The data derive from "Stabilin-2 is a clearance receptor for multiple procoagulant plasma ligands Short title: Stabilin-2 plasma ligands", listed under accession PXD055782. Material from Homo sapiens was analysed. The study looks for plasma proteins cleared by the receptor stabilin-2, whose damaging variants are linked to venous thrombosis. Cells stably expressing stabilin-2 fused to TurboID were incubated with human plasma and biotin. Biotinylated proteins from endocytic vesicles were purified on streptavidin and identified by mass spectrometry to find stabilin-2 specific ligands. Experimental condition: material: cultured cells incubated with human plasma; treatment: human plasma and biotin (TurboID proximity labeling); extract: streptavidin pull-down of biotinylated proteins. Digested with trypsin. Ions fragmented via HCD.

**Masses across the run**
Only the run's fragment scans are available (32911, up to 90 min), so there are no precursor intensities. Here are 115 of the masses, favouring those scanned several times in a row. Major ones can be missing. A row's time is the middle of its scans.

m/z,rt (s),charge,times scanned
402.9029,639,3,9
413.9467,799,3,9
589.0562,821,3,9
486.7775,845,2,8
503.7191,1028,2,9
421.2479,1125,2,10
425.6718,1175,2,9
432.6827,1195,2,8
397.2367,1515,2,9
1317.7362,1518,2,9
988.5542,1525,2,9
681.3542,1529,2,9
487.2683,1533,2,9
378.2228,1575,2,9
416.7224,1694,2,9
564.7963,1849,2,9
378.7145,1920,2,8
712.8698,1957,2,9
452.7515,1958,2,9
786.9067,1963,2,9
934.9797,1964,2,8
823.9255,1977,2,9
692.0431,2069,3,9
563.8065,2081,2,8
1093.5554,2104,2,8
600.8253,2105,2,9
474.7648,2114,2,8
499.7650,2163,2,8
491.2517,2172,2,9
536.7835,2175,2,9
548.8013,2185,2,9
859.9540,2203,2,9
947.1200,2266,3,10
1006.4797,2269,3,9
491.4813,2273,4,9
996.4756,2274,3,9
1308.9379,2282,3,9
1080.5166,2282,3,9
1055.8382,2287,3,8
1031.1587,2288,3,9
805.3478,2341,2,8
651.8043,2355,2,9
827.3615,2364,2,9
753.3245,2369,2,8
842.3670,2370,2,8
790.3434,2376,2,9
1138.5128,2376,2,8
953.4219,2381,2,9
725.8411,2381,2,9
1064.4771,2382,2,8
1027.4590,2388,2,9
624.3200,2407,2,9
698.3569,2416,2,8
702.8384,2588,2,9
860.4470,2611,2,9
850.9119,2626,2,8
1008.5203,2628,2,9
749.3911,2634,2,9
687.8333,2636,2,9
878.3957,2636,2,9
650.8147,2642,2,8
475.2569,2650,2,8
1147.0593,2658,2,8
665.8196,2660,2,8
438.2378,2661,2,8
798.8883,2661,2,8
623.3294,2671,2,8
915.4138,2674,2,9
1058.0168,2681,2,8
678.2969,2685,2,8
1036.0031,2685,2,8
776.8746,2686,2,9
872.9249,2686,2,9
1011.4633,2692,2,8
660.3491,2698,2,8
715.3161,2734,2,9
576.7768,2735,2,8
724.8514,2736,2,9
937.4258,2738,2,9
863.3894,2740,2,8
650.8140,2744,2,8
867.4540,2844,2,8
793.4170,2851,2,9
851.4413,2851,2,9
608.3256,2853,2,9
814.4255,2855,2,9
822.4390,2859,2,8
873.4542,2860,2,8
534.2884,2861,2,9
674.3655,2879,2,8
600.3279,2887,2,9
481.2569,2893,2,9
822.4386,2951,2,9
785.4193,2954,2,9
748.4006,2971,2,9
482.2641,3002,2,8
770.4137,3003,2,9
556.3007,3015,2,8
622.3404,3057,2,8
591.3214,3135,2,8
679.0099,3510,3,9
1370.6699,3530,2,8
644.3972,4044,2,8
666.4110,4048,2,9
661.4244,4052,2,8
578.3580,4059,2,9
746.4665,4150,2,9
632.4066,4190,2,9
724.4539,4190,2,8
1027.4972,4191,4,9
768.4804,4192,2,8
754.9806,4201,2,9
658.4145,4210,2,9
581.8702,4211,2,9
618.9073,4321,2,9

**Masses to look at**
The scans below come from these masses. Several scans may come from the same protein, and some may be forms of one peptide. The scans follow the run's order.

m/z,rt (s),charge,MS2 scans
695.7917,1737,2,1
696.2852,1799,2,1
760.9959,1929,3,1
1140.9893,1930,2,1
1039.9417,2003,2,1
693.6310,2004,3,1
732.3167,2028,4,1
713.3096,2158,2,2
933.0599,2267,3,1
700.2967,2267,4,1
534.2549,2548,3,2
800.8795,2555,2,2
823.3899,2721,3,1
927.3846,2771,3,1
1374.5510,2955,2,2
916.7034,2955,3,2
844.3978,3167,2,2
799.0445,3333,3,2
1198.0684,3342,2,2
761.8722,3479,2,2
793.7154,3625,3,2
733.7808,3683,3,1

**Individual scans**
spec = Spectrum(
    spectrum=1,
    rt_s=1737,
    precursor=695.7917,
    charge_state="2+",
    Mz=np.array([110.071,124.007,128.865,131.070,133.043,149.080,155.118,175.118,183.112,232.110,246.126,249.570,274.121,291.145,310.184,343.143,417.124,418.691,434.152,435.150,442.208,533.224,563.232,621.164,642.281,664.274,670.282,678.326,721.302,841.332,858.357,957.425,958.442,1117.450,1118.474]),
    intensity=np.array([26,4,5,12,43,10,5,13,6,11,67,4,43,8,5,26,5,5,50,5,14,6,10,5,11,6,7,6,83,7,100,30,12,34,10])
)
Fragment assignments: {"858.357": "y7", "721.302": "y6", "246.126": "a2", "434.152": "b3", "133.043": "a1", "274.121": "b2", "1117.450": "y9", "957.425": "y8", "110.071": "immonium H", "175.118": "y1", "642.281": "a5", "563.232": "y4", "841.332": "y7-NH3", "670.282": "b5", "533.224": "b4", "664.274": "y5"}
Interpretation: C[Carbamidomethyl]LC[Carbamidomethyl]VHGTC[Carbamidomethyl]NNR
Reliability: near certain

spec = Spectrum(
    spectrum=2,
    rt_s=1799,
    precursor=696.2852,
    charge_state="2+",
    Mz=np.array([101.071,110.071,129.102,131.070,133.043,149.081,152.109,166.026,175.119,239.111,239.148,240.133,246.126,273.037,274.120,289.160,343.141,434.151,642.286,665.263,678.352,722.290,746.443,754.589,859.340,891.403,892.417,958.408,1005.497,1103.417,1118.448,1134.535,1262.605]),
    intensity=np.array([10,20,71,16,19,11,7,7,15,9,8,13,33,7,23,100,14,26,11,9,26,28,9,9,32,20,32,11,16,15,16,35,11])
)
Relative to scan 1, the neutral mass is about 0.99 Da heavier. Shared peaks include that scan's b2, b3 and y1. Shifted by that mass: scan 1's y5 to 665.263, y6 to 722.290, y7 to 859.340, y8 to 958.408, y9 to 1118.448.
Fragment assignments: {"289.160": "y2", "246.126": "a2", "859.340": "y7", "722.290": "y6", "434.151": "b3", "274.120": "b2", "110.071": "immonium H", "133.043": "a1", "1118.448": "y9", "1103.417": "b9", "175.119": "y1", "958.408": "y8", "665.263": "y5"}
Interpretation: C[Carbamidomethyl]LC[Carbamidomethyl]VHGTC[Carbamidomethyl]N[Deamidated]NR
Reliability: near certain

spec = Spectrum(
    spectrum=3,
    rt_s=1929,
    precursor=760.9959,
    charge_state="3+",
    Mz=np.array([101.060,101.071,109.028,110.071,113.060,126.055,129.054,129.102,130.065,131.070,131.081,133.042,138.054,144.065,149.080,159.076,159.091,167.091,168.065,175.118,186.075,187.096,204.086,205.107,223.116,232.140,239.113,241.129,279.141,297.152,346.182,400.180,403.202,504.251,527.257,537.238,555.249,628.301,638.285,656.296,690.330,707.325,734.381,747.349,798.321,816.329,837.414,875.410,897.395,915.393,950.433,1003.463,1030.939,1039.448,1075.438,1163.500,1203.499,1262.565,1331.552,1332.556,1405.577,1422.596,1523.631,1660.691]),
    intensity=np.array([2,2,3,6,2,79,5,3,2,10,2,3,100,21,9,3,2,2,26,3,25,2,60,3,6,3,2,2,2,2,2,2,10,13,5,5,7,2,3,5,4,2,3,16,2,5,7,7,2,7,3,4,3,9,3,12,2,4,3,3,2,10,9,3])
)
Fragment assignments: {"138.054": "oxonium HexNAc fragment", "204.086": "oxonium HexNAc", "168.065": "oxonium HexNAc-2H2O", "186.075": "oxonium HexNAc-H2O", "144.065": "oxonium HexNAc fragment", "747.349": "y7", "504.251": "y5", "1163.500": "y10", "1422.596": "y12", "403.202": "y4", "1523.631": "y13", "1039.448": "Y0²⁺", "555.249": "b6", "875.410": "y8", "915.393": "b9", "110.071": "immonium H", "537.238": "b6-H2O", "816.329": "b8", "656.296": "b7", "527.257": "a6", "1262.565": "y11", "1003.463": "y9", "690.330": "y6", "1660.691": "y14", "232.140": "y2", "133.042": "immonium C(cam)", "175.118": "y1", "638.285": "b7-H2O", "159.076": "b2", "1332.556": "b12+i", "1331.552": "b12", "1075.438": "b10", "628.301": "a7", "101.071": "immonium Q", "1203.499": "b11", "239.113": "internal-TH", "131.081": "a2", "798.321": "b8-H2O", "400.180": "b5-H2O", "346.182": "y3", "897.395": "b9-H2O", "159.091": "immonium W", "1405.577": "y12-NH3"}
Interpretation: TGTGTHTC[Carbamidomethyl]VC[Carbamidomethyl]QQGWTGNGR and O-linked sugar of composition HexNAc1 (+203.079 Da), position not fixed by the fragments
Reliability: very likely

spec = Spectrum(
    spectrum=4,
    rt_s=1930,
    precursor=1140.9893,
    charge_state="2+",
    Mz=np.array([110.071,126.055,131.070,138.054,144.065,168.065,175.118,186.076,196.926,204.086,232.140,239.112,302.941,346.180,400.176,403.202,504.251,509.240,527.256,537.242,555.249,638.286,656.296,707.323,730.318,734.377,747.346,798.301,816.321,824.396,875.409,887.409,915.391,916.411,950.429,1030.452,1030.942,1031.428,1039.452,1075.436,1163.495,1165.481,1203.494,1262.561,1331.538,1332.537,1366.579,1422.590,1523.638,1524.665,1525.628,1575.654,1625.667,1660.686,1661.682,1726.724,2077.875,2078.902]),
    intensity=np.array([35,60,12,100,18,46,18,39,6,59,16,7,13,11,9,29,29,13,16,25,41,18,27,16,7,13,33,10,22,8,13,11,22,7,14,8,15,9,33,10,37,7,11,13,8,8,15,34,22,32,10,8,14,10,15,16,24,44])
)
Fragment assignments: {"138.054": "oxonium HexNAc fragment", "204.086": "oxonium HexNAc", "168.065": "oxonium HexNAc-2H2O", "555.249": "b6", "186.076": "oxonium HexNAc-H2O", "1163.495": "y10", "110.071": "immonium H", "1422.590": "y12", "1039.452": "Y0²⁺", "747.346": "y7", "403.202": "y4", "504.251": "y5", "656.296": "b7", "537.242": "b6-H2O", "2077.875": "Y0", "816.321": "b8", "915.391": "b9", "1523.638": "y13", "144.065": "oxonium HexNAc fragment", "638.286": "b7-H2O", "175.118": "y1", "527.256": "a6", "232.140": "y2", "1661.682": "y14+i", "875.409": "y8", "1262.561": "y11", "1203.494": "b11", "346.180": "y3", "1660.686": "y14", "400.176": "b5-H2O", "1332.537": "b12+i", "1331.538": "b12", "239.112": "internal-TH", "730.318": "y7-NH3"}
Interpretation: TGTGTHTC[Carbamidomethyl]VC[Carbamidomethyl]QQGWTGNGR with O-linked sugar of composition HexNAc1 (+203.079 Da) (unlocalised)
Reliability: very likely

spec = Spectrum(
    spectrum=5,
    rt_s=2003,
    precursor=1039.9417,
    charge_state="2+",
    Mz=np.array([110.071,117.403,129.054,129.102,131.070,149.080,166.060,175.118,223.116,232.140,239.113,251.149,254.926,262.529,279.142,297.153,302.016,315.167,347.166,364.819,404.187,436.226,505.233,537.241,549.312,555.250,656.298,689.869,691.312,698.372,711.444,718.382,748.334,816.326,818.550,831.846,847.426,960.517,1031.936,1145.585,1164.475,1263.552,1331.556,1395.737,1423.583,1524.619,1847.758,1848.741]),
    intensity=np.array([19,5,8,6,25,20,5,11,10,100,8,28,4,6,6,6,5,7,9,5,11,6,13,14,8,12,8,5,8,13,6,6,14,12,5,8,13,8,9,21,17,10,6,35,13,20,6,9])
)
Fragment assignments: {"232.140": "y2", "1524.619": "y13", "110.071": "immonium H", "1164.475": "y10", "748.334": "y7", "537.241": "b6-H2O", "505.233": "y5", "1423.583": "y12", "816.326": "b8", "555.250": "b6", "175.118": "y1", "404.187": "y4", "1263.552": "y11", "347.166": "y3", "656.298": "b7", "691.312": "y6", "239.113": "internal-TH"}
Interpretation: TGTGTHTC[Carbamidomethyl]VC[Carbamidomethyl]QQGWTGN[Deamidated]GR
Reliability: near certain

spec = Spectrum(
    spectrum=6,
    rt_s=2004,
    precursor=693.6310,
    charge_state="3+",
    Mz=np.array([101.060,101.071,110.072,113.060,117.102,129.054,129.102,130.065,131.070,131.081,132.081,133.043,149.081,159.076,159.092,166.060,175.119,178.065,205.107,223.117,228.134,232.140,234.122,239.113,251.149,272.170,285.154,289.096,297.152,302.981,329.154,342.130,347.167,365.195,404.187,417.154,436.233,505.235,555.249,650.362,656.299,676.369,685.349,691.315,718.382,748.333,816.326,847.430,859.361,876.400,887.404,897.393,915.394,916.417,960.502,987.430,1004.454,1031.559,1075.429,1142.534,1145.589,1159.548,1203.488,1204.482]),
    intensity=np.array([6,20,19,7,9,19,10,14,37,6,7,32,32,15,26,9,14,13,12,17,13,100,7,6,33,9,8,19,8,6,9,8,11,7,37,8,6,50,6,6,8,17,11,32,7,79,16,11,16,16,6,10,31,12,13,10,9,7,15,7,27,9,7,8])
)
Same neutral mass as scan 5, in a different charge state and at about the same time. Recurring here: scan 5's b8, y1, y2, y3, y4, y5, y6 and y7.
Fragment assignments: {"232.140": "y2", "748.333": "y7", "505.235": "y5", "404.187": "y4", "691.315": "y6", "133.043": "immonium C(cam)", "915.394": "b9", "159.092": "immonium W", "101.071": "immonium Q", "289.096": "internal-C[Carbamidomethyl]Q", "110.072": "immonium H", "859.361": "y8-NH3", "876.400": "y8", "816.326": "b8", "159.076": "b2", "1075.429": "b10", "175.119": "y1", "347.167": "y3", "987.430": "y9-NH3", "897.393": "b9-H2O", "1004.454": "y9", "329.154": "y3-H2O", "1204.482": "b11+i", "656.299": "b7", "417.154": "internal-C[Carbamidomethyl]QQ", "1203.488": "b11", "887.404": "a9", "239.113": "internal-TH", "131.081": "a2", "555.249": "b6"}
Interpretation: TGTGTHTC[Carbamidomethyl]VC[Carbamidomethyl]QQGWTGN[Deamidated]GR
Reliability: near certain

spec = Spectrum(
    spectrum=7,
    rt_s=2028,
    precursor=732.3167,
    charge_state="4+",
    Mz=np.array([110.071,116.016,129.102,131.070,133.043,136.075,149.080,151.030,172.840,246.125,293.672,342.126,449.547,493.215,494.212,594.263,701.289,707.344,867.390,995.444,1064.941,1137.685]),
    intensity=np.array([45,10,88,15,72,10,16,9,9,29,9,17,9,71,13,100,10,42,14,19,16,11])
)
Fragment assignments: {"594.263": "y5", "133.043": "immonium C(cam)", "493.215": "y4", "110.071": "immonium H", "707.344": "y6", "995.444": "y9", "1064.941": "y19²⁺", "867.390": "y7"}
Interpretation: KC[Carbamidomethyl]LC[Carbamidomethyl]VHGTC[Carbamidomethyl]NN[Deamidated]RIDSDGAC[Carbamidomethyl]LTGTC[Carbamidomethyl]R
Reliability: toss-up
Alternatives: KC[Carbamidomethyl]LC[Carbamidomethyl]VHGTC[Carbamidomethyl]N[Deamidated]NRIDSDGAC[Carbamidomethyl]LTGTC[Carbamidomethyl]R (toss-up)

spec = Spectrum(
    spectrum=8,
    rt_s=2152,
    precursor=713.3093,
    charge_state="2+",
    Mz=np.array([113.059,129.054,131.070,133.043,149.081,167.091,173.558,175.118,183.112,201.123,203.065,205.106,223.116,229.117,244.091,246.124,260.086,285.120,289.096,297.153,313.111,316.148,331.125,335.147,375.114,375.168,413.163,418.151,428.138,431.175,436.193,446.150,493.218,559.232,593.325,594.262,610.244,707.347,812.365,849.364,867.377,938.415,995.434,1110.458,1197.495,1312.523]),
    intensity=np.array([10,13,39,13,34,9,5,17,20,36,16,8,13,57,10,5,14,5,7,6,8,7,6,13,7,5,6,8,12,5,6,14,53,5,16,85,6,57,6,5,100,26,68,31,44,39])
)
Fragment assignments: {"867.377": "y7", "594.262": "y5", "995.434": "y9", "707.347": "y6", "229.117": "b2", "493.218": "y4", "1197.495": "y11", "1312.523": "y12", "201.123": "a2", "1110.458": "y10", "938.415": "y8", "175.118": "y1", "203.065": "internal-DS", "260.086": "internal-SDG", "335.147": "y2", "133.043": "immonium C(cam)", "244.091": "internal-DGA", "316.148": "b3", "289.096": "internal-GAC[Carbamidomethyl]", "375.114": "internal-DSDG", "413.163": "b4-H2O", "436.193": "y3", "331.125": "internal-SDGA", "431.175": "b4", "849.364": "y7-H2O", "559.232": "b6", "375.168": "internal-C[Carbamidomethyl]LT"}
Interpretation: IDSDGAC[Carbamidomethyl]LTGTC[Carbamidomethyl]R
Reliability: near certain

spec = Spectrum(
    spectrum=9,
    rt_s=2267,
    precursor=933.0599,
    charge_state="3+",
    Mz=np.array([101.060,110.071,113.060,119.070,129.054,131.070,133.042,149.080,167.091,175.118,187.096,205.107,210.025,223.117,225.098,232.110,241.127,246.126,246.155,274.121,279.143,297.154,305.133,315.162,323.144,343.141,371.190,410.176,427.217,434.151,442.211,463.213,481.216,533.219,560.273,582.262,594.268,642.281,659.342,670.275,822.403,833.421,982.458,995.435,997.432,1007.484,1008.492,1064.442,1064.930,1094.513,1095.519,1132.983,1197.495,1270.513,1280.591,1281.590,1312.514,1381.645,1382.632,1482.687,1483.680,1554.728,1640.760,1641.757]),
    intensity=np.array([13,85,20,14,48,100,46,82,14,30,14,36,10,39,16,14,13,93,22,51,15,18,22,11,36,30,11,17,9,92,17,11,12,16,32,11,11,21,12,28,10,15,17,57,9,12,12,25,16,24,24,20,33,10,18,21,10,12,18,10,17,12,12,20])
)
Compared with scan 8, this peptide measures about 1371.55 Da heavier. Shared peaks include scan 8's y1, y5, y9, y11 and y12.
Fragment assignments: {"246.126": "a2", "434.151": "b3", "110.071": "immonium H", "995.435": "y9", "274.121": "b2", "133.042": "a1", "1197.495": "y11", "175.118": "y1", "670.275": "b5", "1064.442": "y19²⁺", "642.281": "a5", "1132.983": "y20²⁺", "533.219": "b4", "594.268": "y5", "1312.514": "y12"}
Interpretation: C[Carbamidomethyl]LC[Carbamidomethyl]VHGTC[Carbamidomethyl]NNRIDSDGAC[Carbamidomethyl]LTGTC[Carbamidomethyl]R
Reliability: very likely

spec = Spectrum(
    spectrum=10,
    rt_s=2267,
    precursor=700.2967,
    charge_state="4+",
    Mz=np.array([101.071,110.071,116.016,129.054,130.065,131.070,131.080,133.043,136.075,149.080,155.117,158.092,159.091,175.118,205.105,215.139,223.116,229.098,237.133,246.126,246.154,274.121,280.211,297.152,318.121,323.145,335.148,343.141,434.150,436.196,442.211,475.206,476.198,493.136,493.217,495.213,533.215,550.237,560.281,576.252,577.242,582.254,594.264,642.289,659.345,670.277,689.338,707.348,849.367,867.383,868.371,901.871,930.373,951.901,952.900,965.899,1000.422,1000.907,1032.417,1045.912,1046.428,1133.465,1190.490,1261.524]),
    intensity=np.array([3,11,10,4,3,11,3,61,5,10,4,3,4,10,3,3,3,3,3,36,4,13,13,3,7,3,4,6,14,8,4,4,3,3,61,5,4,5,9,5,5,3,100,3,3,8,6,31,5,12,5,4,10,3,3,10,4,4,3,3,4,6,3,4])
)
Fragment assignments: {"594.264": "y5", "133.043": "a1", "493.217": "y4", "246.126": "a2", "707.348": "y6", "434.150": "b3", "274.121": "b2", "867.383": "y7", "110.071": "immonium H", "965.899": "b17²⁺", "175.118": "y1", "930.373": "b16²⁺", "670.277": "b5", "436.196": "y3", "318.121": "y2-NH3", "689.338": "y6-H2O", "576.252": "y5-H2O", "577.242": "y5-NH3", "849.367": "y7-H2O", "335.148": "y2", "901.871": "b15²⁺", "475.206": "y4-H2O", "533.215": "b4", "158.092": "y1-NH3", "215.139": "internal-LT", "237.133": "internal-VH", "1045.912": "b18²⁺"}
Interpretation: C[Carbamidomethyl]LC[Carbamidomethyl]VHGTC[Carbamidomethyl]NNRIDSDGAC[Carbamidomethyl]LTGTC[Carbamidomethyl]R as its M+1 isotope
Reliability: near certain

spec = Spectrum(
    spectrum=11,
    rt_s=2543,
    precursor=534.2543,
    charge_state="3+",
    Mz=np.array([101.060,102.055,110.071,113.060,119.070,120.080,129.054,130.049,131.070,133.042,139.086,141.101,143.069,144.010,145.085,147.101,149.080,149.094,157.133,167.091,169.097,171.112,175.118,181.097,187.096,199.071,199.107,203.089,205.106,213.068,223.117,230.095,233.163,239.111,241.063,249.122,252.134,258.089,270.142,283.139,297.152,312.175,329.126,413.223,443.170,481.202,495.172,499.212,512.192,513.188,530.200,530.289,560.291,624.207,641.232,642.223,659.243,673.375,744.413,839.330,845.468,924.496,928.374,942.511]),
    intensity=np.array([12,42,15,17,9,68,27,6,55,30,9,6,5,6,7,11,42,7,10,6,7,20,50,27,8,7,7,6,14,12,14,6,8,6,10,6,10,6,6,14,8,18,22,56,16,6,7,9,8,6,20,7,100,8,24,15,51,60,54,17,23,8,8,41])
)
Fragment assignments: {"560.291": "y4", "120.080": "immonium F", "673.375": "y5", "413.223": "y3", "744.413": "y6", "659.243": "b6", "175.118": "y1", "102.055": "immonium E", "942.511": "y8", "133.042": "a1", "181.097": "internal-PT-H2O", "641.232": "b6-H2O", "845.468": "y7", "329.126": "b3", "530.200": "b5", "171.112": "internal-PT-CO", "312.175": "y2", "839.330": "b8-H2O", "443.170": "b4", "642.223": "b6-NH3", "110.071": "immonium H", "283.139": "internal-PAN", "252.134": "internal-PTA-H2O", "499.212": "internal-PANSE", "928.374": "b9", "512.192": "b5-H2O", "924.496": "y8-H2O", "199.107": "internal-PT", "169.097": "internal-PA", "258.089": "b2", "230.095": "a2", "141.101": "internal-PA-CO", "249.122": "internal-FT", "239.111": "internal-TH", "270.142": "internal-PTA"}
Interpretation: C[Carbamidomethyl]PANSEPTALFTHR
Reliability: near certain

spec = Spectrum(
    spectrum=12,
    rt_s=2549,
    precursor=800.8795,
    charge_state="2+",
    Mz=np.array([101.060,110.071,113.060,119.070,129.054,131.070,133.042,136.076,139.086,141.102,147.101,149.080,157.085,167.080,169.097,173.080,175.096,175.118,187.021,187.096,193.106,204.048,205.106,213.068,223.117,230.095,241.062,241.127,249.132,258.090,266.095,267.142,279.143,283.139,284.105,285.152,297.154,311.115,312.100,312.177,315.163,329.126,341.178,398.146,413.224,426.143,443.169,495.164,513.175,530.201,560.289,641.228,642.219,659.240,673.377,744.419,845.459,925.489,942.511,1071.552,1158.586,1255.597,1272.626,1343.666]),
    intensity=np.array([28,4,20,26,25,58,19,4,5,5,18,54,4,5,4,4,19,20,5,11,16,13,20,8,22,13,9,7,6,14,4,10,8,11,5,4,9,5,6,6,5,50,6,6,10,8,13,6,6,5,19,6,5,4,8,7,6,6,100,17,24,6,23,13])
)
Same neutral mass as scan 11, in a different charge state and at about the same time. Recurring here: scan 11's y1, y2, y3, y4, y5, y6, y7 and y8.
Fragment assignments: {"942.511": "y8", "329.126": "b3", "1158.586": "y10", "1272.626": "y11", "175.118": "y1", "560.289": "y4", "133.042": "a1", "1071.552": "y9", "258.090": "b2", "1343.666": "y12", "230.095": "a2", "443.169": "b4", "283.139": "internal-PAN", "413.224": "y3", "426.143": "b4-NH3", "673.377": "y5", "744.419": "y6", "641.228": "b6-H2O", "513.175": "b5-NH3", "845.459": "y7", "925.489": "y8-NH3", "312.177": "y2", "1255.597": "y11-NH3", "311.115": "b3-H2O", "530.201": "b5", "642.219": "b6-NH3", "141.102": "internal-PA-CO", "169.097": "internal-PA", "659.240": "b6", "110.071": "immonium H"}
Interpretation: C[Carbamidomethyl]PANSEPTALFTHR
Reliability: near certain

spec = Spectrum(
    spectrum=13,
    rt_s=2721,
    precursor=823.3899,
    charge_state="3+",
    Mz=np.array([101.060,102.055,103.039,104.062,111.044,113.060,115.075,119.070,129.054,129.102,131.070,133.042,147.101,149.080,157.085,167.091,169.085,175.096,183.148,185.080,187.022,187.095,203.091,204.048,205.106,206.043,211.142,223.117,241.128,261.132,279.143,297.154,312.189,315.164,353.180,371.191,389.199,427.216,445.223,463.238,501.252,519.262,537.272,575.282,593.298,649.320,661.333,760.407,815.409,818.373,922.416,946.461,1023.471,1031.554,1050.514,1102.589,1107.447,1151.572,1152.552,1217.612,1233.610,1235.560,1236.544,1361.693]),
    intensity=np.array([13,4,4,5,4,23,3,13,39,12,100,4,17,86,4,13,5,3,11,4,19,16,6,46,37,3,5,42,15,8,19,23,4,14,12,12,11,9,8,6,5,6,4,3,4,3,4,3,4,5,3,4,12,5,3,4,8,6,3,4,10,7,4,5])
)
Fragment assignments: {"129.102": "y1-H2O", "1023.471": "y9", "1233.610": "y11", "1235.560": "b11", "818.373": "y7-NH3", "133.042": "immonium C(cam)", "946.461": "b9", "661.333": "b6", "102.055": "immonium E", "922.416": "y8"}
Interpretation: KGFRGN[Deamidated]GIDC[Carbamidomethyl]EPITSC[Carbamidomethyl]LEQTGK
Reliability: long shot

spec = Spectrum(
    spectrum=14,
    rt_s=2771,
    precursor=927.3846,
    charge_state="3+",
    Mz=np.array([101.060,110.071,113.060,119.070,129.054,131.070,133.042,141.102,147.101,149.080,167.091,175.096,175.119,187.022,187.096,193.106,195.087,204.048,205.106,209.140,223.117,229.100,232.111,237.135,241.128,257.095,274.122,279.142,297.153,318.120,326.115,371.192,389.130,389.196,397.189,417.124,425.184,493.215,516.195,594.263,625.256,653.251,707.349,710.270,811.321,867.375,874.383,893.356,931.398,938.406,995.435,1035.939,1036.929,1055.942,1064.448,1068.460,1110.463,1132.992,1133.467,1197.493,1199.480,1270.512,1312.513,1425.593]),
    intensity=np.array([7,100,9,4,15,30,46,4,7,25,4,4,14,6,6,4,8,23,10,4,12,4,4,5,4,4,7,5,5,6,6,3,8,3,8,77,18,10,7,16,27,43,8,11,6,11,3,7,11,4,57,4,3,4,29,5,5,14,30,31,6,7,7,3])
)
Fragment assignments: nothing assigned
Interpretation: unidentified

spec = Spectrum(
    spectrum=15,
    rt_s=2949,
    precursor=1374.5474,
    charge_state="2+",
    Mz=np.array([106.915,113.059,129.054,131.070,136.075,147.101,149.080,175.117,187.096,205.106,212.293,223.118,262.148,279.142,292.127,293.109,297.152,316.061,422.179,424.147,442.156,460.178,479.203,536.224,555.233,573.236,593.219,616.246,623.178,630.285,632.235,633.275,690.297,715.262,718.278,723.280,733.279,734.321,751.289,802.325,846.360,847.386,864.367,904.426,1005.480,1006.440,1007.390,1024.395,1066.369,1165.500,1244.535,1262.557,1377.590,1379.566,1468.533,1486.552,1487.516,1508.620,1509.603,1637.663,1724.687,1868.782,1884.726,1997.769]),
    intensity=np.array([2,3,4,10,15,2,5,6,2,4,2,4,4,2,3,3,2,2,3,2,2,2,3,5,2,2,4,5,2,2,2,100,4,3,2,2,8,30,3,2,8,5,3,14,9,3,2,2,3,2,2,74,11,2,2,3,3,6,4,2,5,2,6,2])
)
Fragment assignments: {"633.275": "y6", "1262.557": "y12", "734.321": "y7", "136.075": "immonium Y", "904.426": "y9", "1377.590": "y13", "1005.480": "y10", "846.360": "b9-H2O", "733.279": "b8-H2O", "1884.726": "y17", "1508.620": "y14", "175.117": "y1", "1724.687": "y16", "616.246": "y6-NH3", "536.224": "y5", "593.219": "b6", "262.148": "y2", "751.289": "b8", "479.203": "y4", "864.367": "b9", "422.179": "y3", "292.127": "b3", "1486.552": "b14", "293.109": "internal-YE", "1468.533": "b14-H2O", "630.285": "internal-PC[Carbamidomethyl]TGLT", "1244.535": "y12-H2O", "1165.500": "y11", "1637.663": "y15", "460.178": "b5-H2O", "1024.395": "b10", "632.235": "b7-H2O"}
Interpretation: AGYEGDGTLC[Carbamidomethyl]SEMDPC[Carbamidomethyl]TGLTPGGC[Carbamidomethyl]SR
Reliability: near certain

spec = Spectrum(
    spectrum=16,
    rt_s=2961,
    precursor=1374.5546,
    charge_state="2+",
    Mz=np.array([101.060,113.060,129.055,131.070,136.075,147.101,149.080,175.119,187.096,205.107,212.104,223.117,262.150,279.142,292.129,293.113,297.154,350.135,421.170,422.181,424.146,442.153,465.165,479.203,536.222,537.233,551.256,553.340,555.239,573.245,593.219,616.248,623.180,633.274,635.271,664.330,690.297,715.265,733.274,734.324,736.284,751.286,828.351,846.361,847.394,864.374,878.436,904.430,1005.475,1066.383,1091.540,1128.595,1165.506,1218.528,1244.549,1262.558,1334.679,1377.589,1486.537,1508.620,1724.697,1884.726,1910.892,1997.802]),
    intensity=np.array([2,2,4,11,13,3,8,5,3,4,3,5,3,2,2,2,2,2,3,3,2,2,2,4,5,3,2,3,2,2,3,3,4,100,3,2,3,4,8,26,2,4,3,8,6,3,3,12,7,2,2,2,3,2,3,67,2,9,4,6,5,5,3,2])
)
The same precursor as scan 15 and at about the same time. Recurring here: that scan's y9, y10, y11, y12, y13, y14, y16 and y17.
Fragment assignments: {"633.274": "y6", "1262.558": "y12", "734.324": "y7", "136.075": "immonium Y", "904.430": "y9", "1377.589": "y13", "733.274": "b8-H2O", "846.361": "b9-H2O", "1005.475": "y10", "1508.620": "y14", "1884.726": "y17", "536.222": "y5", "1724.697": "y16", "175.119": "y1", "1486.537": "b14", "479.203": "y4", "751.286": "b8", "262.150": "y2", "616.248": "y6-NH3", "212.104": "internal-PGG", "864.374": "b9", "593.219": "b6", "421.170": "b4", "1244.549": "y12-H2O", "1165.506": "y11", "422.181": "y3", "293.113": "internal-YE", "1997.802": "y18", "350.135": "internal-GYE", "292.129": "b3"}
Interpretation: AGYEGDGTLC[Carbamidomethyl]SEMDPC[Carbamidomethyl]TGLTPGGC[Carbamidomethyl]SR
Reliability: near certain

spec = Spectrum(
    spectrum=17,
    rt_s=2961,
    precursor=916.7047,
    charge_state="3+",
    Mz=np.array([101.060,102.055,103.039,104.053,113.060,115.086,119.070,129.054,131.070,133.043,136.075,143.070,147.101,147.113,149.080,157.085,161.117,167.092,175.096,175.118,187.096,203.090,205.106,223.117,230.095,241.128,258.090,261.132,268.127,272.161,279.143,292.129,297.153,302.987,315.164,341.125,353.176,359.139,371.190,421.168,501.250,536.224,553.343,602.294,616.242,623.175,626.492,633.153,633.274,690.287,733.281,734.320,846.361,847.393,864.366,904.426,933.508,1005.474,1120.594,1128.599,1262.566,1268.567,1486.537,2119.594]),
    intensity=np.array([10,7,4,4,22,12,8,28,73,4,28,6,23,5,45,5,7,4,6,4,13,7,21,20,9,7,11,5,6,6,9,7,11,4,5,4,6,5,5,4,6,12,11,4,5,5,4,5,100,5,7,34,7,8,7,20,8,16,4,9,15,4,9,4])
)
The same neutral mass as scan 16, at another charge and at about the same time. The peaks in common include scan 16's b14, y1, y5, y6, y7, y9, y10 and y12.
Fragment assignments: {"633.274": "y6", "734.320": "y7", "136.075": "immonium Y", "904.426": "y9", "1005.474": "y10", "1262.566": "y12", "536.224": "y5", "1486.537": "b14", "847.393": "y8", "292.129": "b3", "733.281": "b8-H2O", "102.055": "immonium E", "846.361": "b9-H2O", "864.366": "b9", "272.161": "internal-GTL", "616.242": "y6-NH3", "359.139": "internal-PC[Carbamidomethyl]T", "133.043": "immonium C(cam)", "104.053": "immonium M", "421.168": "b4", "175.118": "y1", "341.125": "internal-PC[Carbamidomethyl]T-H2O"}
Interpretation: AGYEGDGTLC[Carbamidomethyl]SEMDPC[Carbamidomethyl]TGLTPGGC[Carbamidomethyl]SR
Reliability: very likely

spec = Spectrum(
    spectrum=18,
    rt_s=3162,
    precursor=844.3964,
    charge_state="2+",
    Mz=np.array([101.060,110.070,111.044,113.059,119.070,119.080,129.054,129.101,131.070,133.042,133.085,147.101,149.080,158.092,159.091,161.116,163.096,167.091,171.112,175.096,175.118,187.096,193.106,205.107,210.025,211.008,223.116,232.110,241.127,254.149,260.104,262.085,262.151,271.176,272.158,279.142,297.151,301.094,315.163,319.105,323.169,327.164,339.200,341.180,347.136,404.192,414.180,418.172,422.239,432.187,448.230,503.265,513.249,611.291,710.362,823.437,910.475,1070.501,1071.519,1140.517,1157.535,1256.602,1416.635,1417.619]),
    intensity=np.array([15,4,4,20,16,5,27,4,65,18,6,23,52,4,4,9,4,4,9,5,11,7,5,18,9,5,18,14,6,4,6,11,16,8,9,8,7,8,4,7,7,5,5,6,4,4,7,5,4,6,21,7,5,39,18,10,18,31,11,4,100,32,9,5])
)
Fragment assignments: {"1157.535": "y9", "611.291": "y4", "1256.602": "y10", "1070.501": "y8", "448.230": "y3", "910.475": "y7", "133.042": "immonium C(cam)", "710.362": "y5", "262.151": "y2", "232.110": "internal-C[Carbamidomethyl]V-CO", "262.085": "internal-TC[Carbamidomethyl]", "175.118": "y1", "823.437": "y6", "272.158": "b3", "171.112": "b2", "1416.635": "y11", "301.094": "internal-GTC[Carbamidomethyl]-H2O", "319.105": "internal-GTC[Carbamidomethyl]", "414.180": "b4-H2O", "260.104": "internal-C[Carbamidomethyl]V", "432.187": "b4", "513.249": "b5-H2O", "418.172": "internal-GTC[Carbamidomethyl]V", "254.149": "b3-H2O", "404.192": "a4", "159.091": "immonium W", "347.136": "internal-C[Carbamidomethyl]VS", "158.092": "y1-NH3", "1140.517": "y9-NH3"}
Interpretation: LGTC[Carbamidomethyl]VSC[Carbamidomethyl]SLVYWSR
Reliability: near certain

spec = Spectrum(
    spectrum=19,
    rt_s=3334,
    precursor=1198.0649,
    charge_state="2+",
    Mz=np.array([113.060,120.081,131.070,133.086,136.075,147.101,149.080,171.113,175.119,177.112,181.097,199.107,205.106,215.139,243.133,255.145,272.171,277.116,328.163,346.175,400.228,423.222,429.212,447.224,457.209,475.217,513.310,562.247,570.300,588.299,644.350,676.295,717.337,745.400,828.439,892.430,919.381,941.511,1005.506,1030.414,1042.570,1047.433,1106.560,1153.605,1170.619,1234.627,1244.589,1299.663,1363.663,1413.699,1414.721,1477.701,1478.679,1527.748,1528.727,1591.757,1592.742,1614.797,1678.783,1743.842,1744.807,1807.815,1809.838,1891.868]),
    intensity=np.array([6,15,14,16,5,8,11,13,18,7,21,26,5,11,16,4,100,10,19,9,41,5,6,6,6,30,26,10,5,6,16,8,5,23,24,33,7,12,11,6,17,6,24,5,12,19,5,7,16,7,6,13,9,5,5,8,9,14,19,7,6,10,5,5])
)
Fragment assignments: {"272.171": "y2", "400.228": "y3", "892.430": "y7", "475.217": "internal-EPTF", "513.310": "y4", "199.107": "internal-PT", "1106.560": "y9", "828.439": "y7-CH4SO", "745.400": "y6", "181.097": "internal-PT-H2O", "1234.627": "y10", "328.163": "internal-PTF-H2O", "1678.783": "y14", "175.119": "y1", "1042.570": "y9-CH4SO", "1363.663": "y11", "644.350": "y5", "243.133": "b2", "120.081": "immonium F", "171.113": "internal-PT-CO", "1477.701": "y12", "1170.619": "y10-CH4SO", "941.511": "y8-CH4SO", "1005.506": "y8", "215.139": "a2", "1807.815": "y15", "277.116": "internal-FE", "562.247": "internal-PTFES", "346.175": "internal-PTF", "1591.757": "y13", "1299.663": "y11-CH4SO", "1413.699": "y12-CH4SO", "588.299": "b5", "1527.748": "y13-CH4SO", "423.222": "b4-H2O", "717.337": "b6", "255.145": "y2-NH3"}
Interpretation: LEPTFESNNEQTIM[Oxidation]TMLQPR
Reliability: near certain

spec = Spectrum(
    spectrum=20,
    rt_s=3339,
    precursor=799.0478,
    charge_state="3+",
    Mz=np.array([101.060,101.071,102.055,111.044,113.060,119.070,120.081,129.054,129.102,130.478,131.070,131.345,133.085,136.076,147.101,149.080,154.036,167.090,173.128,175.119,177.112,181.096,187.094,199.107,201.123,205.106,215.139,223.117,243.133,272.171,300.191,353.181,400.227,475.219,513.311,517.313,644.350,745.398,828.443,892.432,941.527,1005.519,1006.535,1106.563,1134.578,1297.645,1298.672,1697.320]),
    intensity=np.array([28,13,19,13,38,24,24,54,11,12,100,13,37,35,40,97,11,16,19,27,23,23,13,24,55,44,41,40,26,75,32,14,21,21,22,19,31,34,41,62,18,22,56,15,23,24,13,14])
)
Same neutral mass as scan 19, at another charge and at about the same time. Recurring here: that scan's y2, y3, y4, y5, y6, y7, y8 and y9.
Fragment assignments: {"272.171": "y2", "892.432": "y7", "215.139": "a2", "745.398": "y6", "644.350": "y5", "175.119": "y1", "243.133": "b2", "120.081": "immonium F", "513.311": "y4", "1005.519": "y8", "400.227": "y3", "475.219": "internal-EPTF", "102.055": "immonium E", "1106.563": "y9", "101.071": "immonium Q"}
Interpretation: LEPTFESNNEQTIM[Oxidation]TMLQPR
Reliability: near certain

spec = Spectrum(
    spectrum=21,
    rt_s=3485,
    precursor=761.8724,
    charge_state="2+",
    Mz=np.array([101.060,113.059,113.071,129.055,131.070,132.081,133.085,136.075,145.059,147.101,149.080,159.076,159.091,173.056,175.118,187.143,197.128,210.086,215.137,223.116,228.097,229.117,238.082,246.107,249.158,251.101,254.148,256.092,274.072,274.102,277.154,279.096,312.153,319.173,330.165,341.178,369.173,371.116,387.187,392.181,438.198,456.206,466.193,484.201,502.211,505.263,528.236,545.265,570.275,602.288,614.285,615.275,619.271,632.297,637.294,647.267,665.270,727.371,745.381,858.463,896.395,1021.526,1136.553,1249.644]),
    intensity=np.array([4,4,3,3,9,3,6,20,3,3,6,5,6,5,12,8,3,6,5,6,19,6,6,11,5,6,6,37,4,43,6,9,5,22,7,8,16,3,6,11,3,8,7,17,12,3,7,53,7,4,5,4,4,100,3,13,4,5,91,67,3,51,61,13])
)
Fragment assignments: {"632.297": "y6", "745.381": "y7", "858.463": "y8", "1136.553": "y10", "545.265": "y5", "1021.526": "y9", "274.102": "b3", "256.092": "b3-H2O", "319.173": "y3", "136.075": "immonium Y", "484.201": "b5-H2O", "369.173": "b4-H2O", "647.267": "b6-H2O", "1249.644": "y11", "502.211": "b5", "175.118": "y1", "246.107": "a3", "392.181": "internal-LDY", "279.096": "internal-DY", "187.143": "internal-TL-CO", "528.236": "y5-NH3", "330.165": "internal-TLD", "229.117": "internal-LD", "387.187": "b4", "277.154": "internal-YL", "251.101": "internal-DY-CO", "173.056": "b2", "312.153": "internal-TLD-H2O", "249.158": "internal-YL-CO", "727.371": "y7-H2O", "215.137": "internal-TL", "159.076": "internal-GT", "614.285": "y6-H2O", "615.275": "y6-NH3", "665.270": "b6", "505.263": "internal-LDYL", "145.059": "a2", "197.128": "internal-TL-H2O"}
Interpretation: DGTLDYLLSPEGSR
Reliability: near certain

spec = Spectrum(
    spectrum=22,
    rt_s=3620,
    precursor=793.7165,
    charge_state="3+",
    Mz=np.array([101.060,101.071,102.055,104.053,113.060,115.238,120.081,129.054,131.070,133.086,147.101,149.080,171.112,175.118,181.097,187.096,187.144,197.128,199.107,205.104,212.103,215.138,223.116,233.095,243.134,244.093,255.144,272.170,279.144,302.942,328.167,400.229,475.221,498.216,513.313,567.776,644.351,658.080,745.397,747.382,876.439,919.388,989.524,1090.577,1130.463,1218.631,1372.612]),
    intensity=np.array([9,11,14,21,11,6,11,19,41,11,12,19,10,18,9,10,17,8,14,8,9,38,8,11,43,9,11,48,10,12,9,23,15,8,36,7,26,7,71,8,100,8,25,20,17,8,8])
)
Compared with scan 19, this peptide measures about 15.99 Da lighter. Shared peaks include that scan's b2, y1, y2, y3, y4, y5 and y6. Shifted by that mass: that scan's y7 to 876.439, y8 to 989.524, y9 to 1090.577, y10 to 1218.631.
Fragment assignments: {"876.439": "y7", "745.397": "y6", "272.170": "y2", "243.134": "b2", "215.138": "a2", "513.313": "y4", "644.351": "y5", "989.524": "y8", "400.229": "y3", "104.053": "immonium M", "1090.577": "y9", "175.118": "y1", "199.107": "internal-PT", "102.055": "immonium E", "255.144": "y2-NH3", "101.071": "immonium Q", "233.095": "internal-MT", "120.081": "immonium F", "171.112": "internal-PT-CO", "181.097": "internal-PT-H2O", "244.093": "internal-NE", "1218.631": "y10"}
Interpretation: LEPTFESNNEQTIMTMLQPR
Reliability: near certain

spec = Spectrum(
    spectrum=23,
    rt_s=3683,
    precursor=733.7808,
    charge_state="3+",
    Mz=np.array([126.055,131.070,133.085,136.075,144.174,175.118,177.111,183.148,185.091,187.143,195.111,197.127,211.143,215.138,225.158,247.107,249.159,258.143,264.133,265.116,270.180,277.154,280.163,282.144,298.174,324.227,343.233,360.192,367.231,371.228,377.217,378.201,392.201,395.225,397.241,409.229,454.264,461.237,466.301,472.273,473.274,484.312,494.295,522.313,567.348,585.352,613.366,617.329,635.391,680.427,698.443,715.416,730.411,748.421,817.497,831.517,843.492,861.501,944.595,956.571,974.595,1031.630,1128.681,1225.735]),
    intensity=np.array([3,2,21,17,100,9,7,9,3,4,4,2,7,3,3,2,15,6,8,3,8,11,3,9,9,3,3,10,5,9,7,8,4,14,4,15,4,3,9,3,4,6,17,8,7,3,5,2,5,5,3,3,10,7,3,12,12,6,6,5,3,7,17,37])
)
Fragment assignments: {"1225.735": "y11", "136.075": "immonium Y", "494.295": "internal-PPSIV", "1128.681": "y10", "409.229": "y3", "249.159": "a2", "395.225": "internal-IPPS", "831.517": "y7", "843.492": "b8-H2O", "277.154": "b2", "360.192": "b3-H2O", "730.411": "b7-H2O", "282.144": "internal-PPS", "183.148": "internal-IP-CO", "175.118": "y1", "371.228": "internal-LTGV", "298.174": "internal-PSI", "378.201": "b3", "264.133": "internal-PPS-H2O", "270.180": "internal-GVL", "522.313": "y4", "211.143": "internal-IP", "748.421": "b7", "1031.630": "y9", "944.595": "y8", "861.501": "b8", "258.143": "internal-TGV", "635.391": "y5", "613.366": "y11²⁺", "956.571": "b9-H2O", "392.201": "y3-NH3", "397.241": "internal-PSIV", "195.111": "internal-PP", "187.143": "internal-TL-CO", "473.274": "b4-H2O", "185.091": "internal-PS", "324.227": "internal-LIP", "265.116": "internal-YT", "215.138": "internal-TL", "280.163": "internal-PSI-H2O", "715.416": "y6-NH3", "974.595": "b9", "197.127": "internal-VP", "247.107": "internal-YT-H2O"}
Interpretation: IYTLTGVLIPPSIVPILPHR
Reliability: near certain

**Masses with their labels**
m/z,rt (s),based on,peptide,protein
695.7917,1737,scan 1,C[Carbamidomethyl]LC[Carbamidomethyl]VHGTC[Carbamidomethyl]NNR,STAB2
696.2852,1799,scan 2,C[Carbamidomethyl]LC[Carbamidomethyl]VHGTC[Carbamidomethyl]N[Deamidated]NR,STAB2
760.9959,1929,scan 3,TGTGTHTC[Carbamidomethyl]VC[Carbamidomethyl]QQGWTGNGR with O-linked sugar of composition HexNAc1 (+203.079 Da); the site is not settled,STAB2
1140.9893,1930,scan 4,TGTGTHTC[Carbamidomethyl]VC[Carbamidomethyl]QQGWTGNGR with O-linked sugar of composition HexNAc1 (+203.079 Da) (unlocalised),STAB2
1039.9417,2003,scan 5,TGTGTHTC[Carbamidomethyl]VC[Carbamidomethyl]QQGWTGN[Deamidated]GR,STAB2
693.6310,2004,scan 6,TGTGTHTC[Carbamidomethyl]VC[Carbamidomethyl]QQGWTGN[Deamidated]GR,STAB2
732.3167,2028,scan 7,KC[Carbamidomethyl]LC[Carbamidomethyl]VHGTC[Carbamidomethyl]NN[Deamidated]RIDSDGAC[Carbamidomethyl]LTGTC[Carbamidomethyl]R (uncertain),STAB2
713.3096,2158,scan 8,IDSDGAC[Carbamidomethyl]LTGTC[Carbamidomethyl]R,STAB2
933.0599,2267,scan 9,C[Carbamidomethyl]LC[Carbamidomethyl]VHGTC[Carbamidomethyl]NNRIDSDGAC[Carbamidomethyl]LTGTC[Carbamidomethyl]R,STAB2
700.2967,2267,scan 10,C[Carbamidomethyl]LC[Carbamidomethyl]VHGTC[Carbamidomethyl]NNRIDSDGAC[Carbamidomethyl]LTGTC[Carbamidomethyl]R as its M+1 isotope,STAB2
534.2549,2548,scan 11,C[Carbamidomethyl]PANSEPTALFTHR,STAB2
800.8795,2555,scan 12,C[Carbamidomethyl]PANSEPTALFTHR,STAB2
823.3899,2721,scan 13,KGFRGN[Deamidated]GIDC[Carbamidomethyl]EPITSC[Carbamidomethyl]LEQTGK (only a guess),"STAB2, if the peptide is right"
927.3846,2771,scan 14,not assigned,-
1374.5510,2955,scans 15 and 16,AGYEGDGTLC[Carbamidomethyl]SEMDPC[Carbamidomethyl]TGLTPGGC[Carbamidomethyl]SR,STAB2
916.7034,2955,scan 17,AGYEGDGTLC[Carbamidomethyl]SEMDPC[Carbamidomethyl]TGLTPGGC[Carbamidomethyl]SR,STAB2
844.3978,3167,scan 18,LGTC[Carbamidomethyl]VSC[Carbamidomethyl]SLVYWSR,STAB2
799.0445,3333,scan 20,LEPTFESNNEQTIM[Oxidation]TMLQPR,STAB2
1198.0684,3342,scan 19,LEPTFESNNEQTIM[Oxidation]TMLQPR,STAB2
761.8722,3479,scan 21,DGTLDYLLSPEGSR,STAB2
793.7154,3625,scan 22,LEPTFESNNEQTIMTMLQPR,STAB2
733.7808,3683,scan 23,IYTLTGVLIPPSIVPILPHR,STAB2

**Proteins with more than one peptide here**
- Scans 1, 2, 3, 4, 5, 6, 7, 8, 9, 10, 11, 12, 15, 16, 17, 18, 19, 20, 21, 22 and 23: 11 peptides of Stabilin-2 (STAB2, Q8WWQ8). These scans cover residues 508-527, 568-581, 645-664, 674-701, 791-815, 856-881 and 888-906 of its 2551 residues. Scan 13 may belong here too.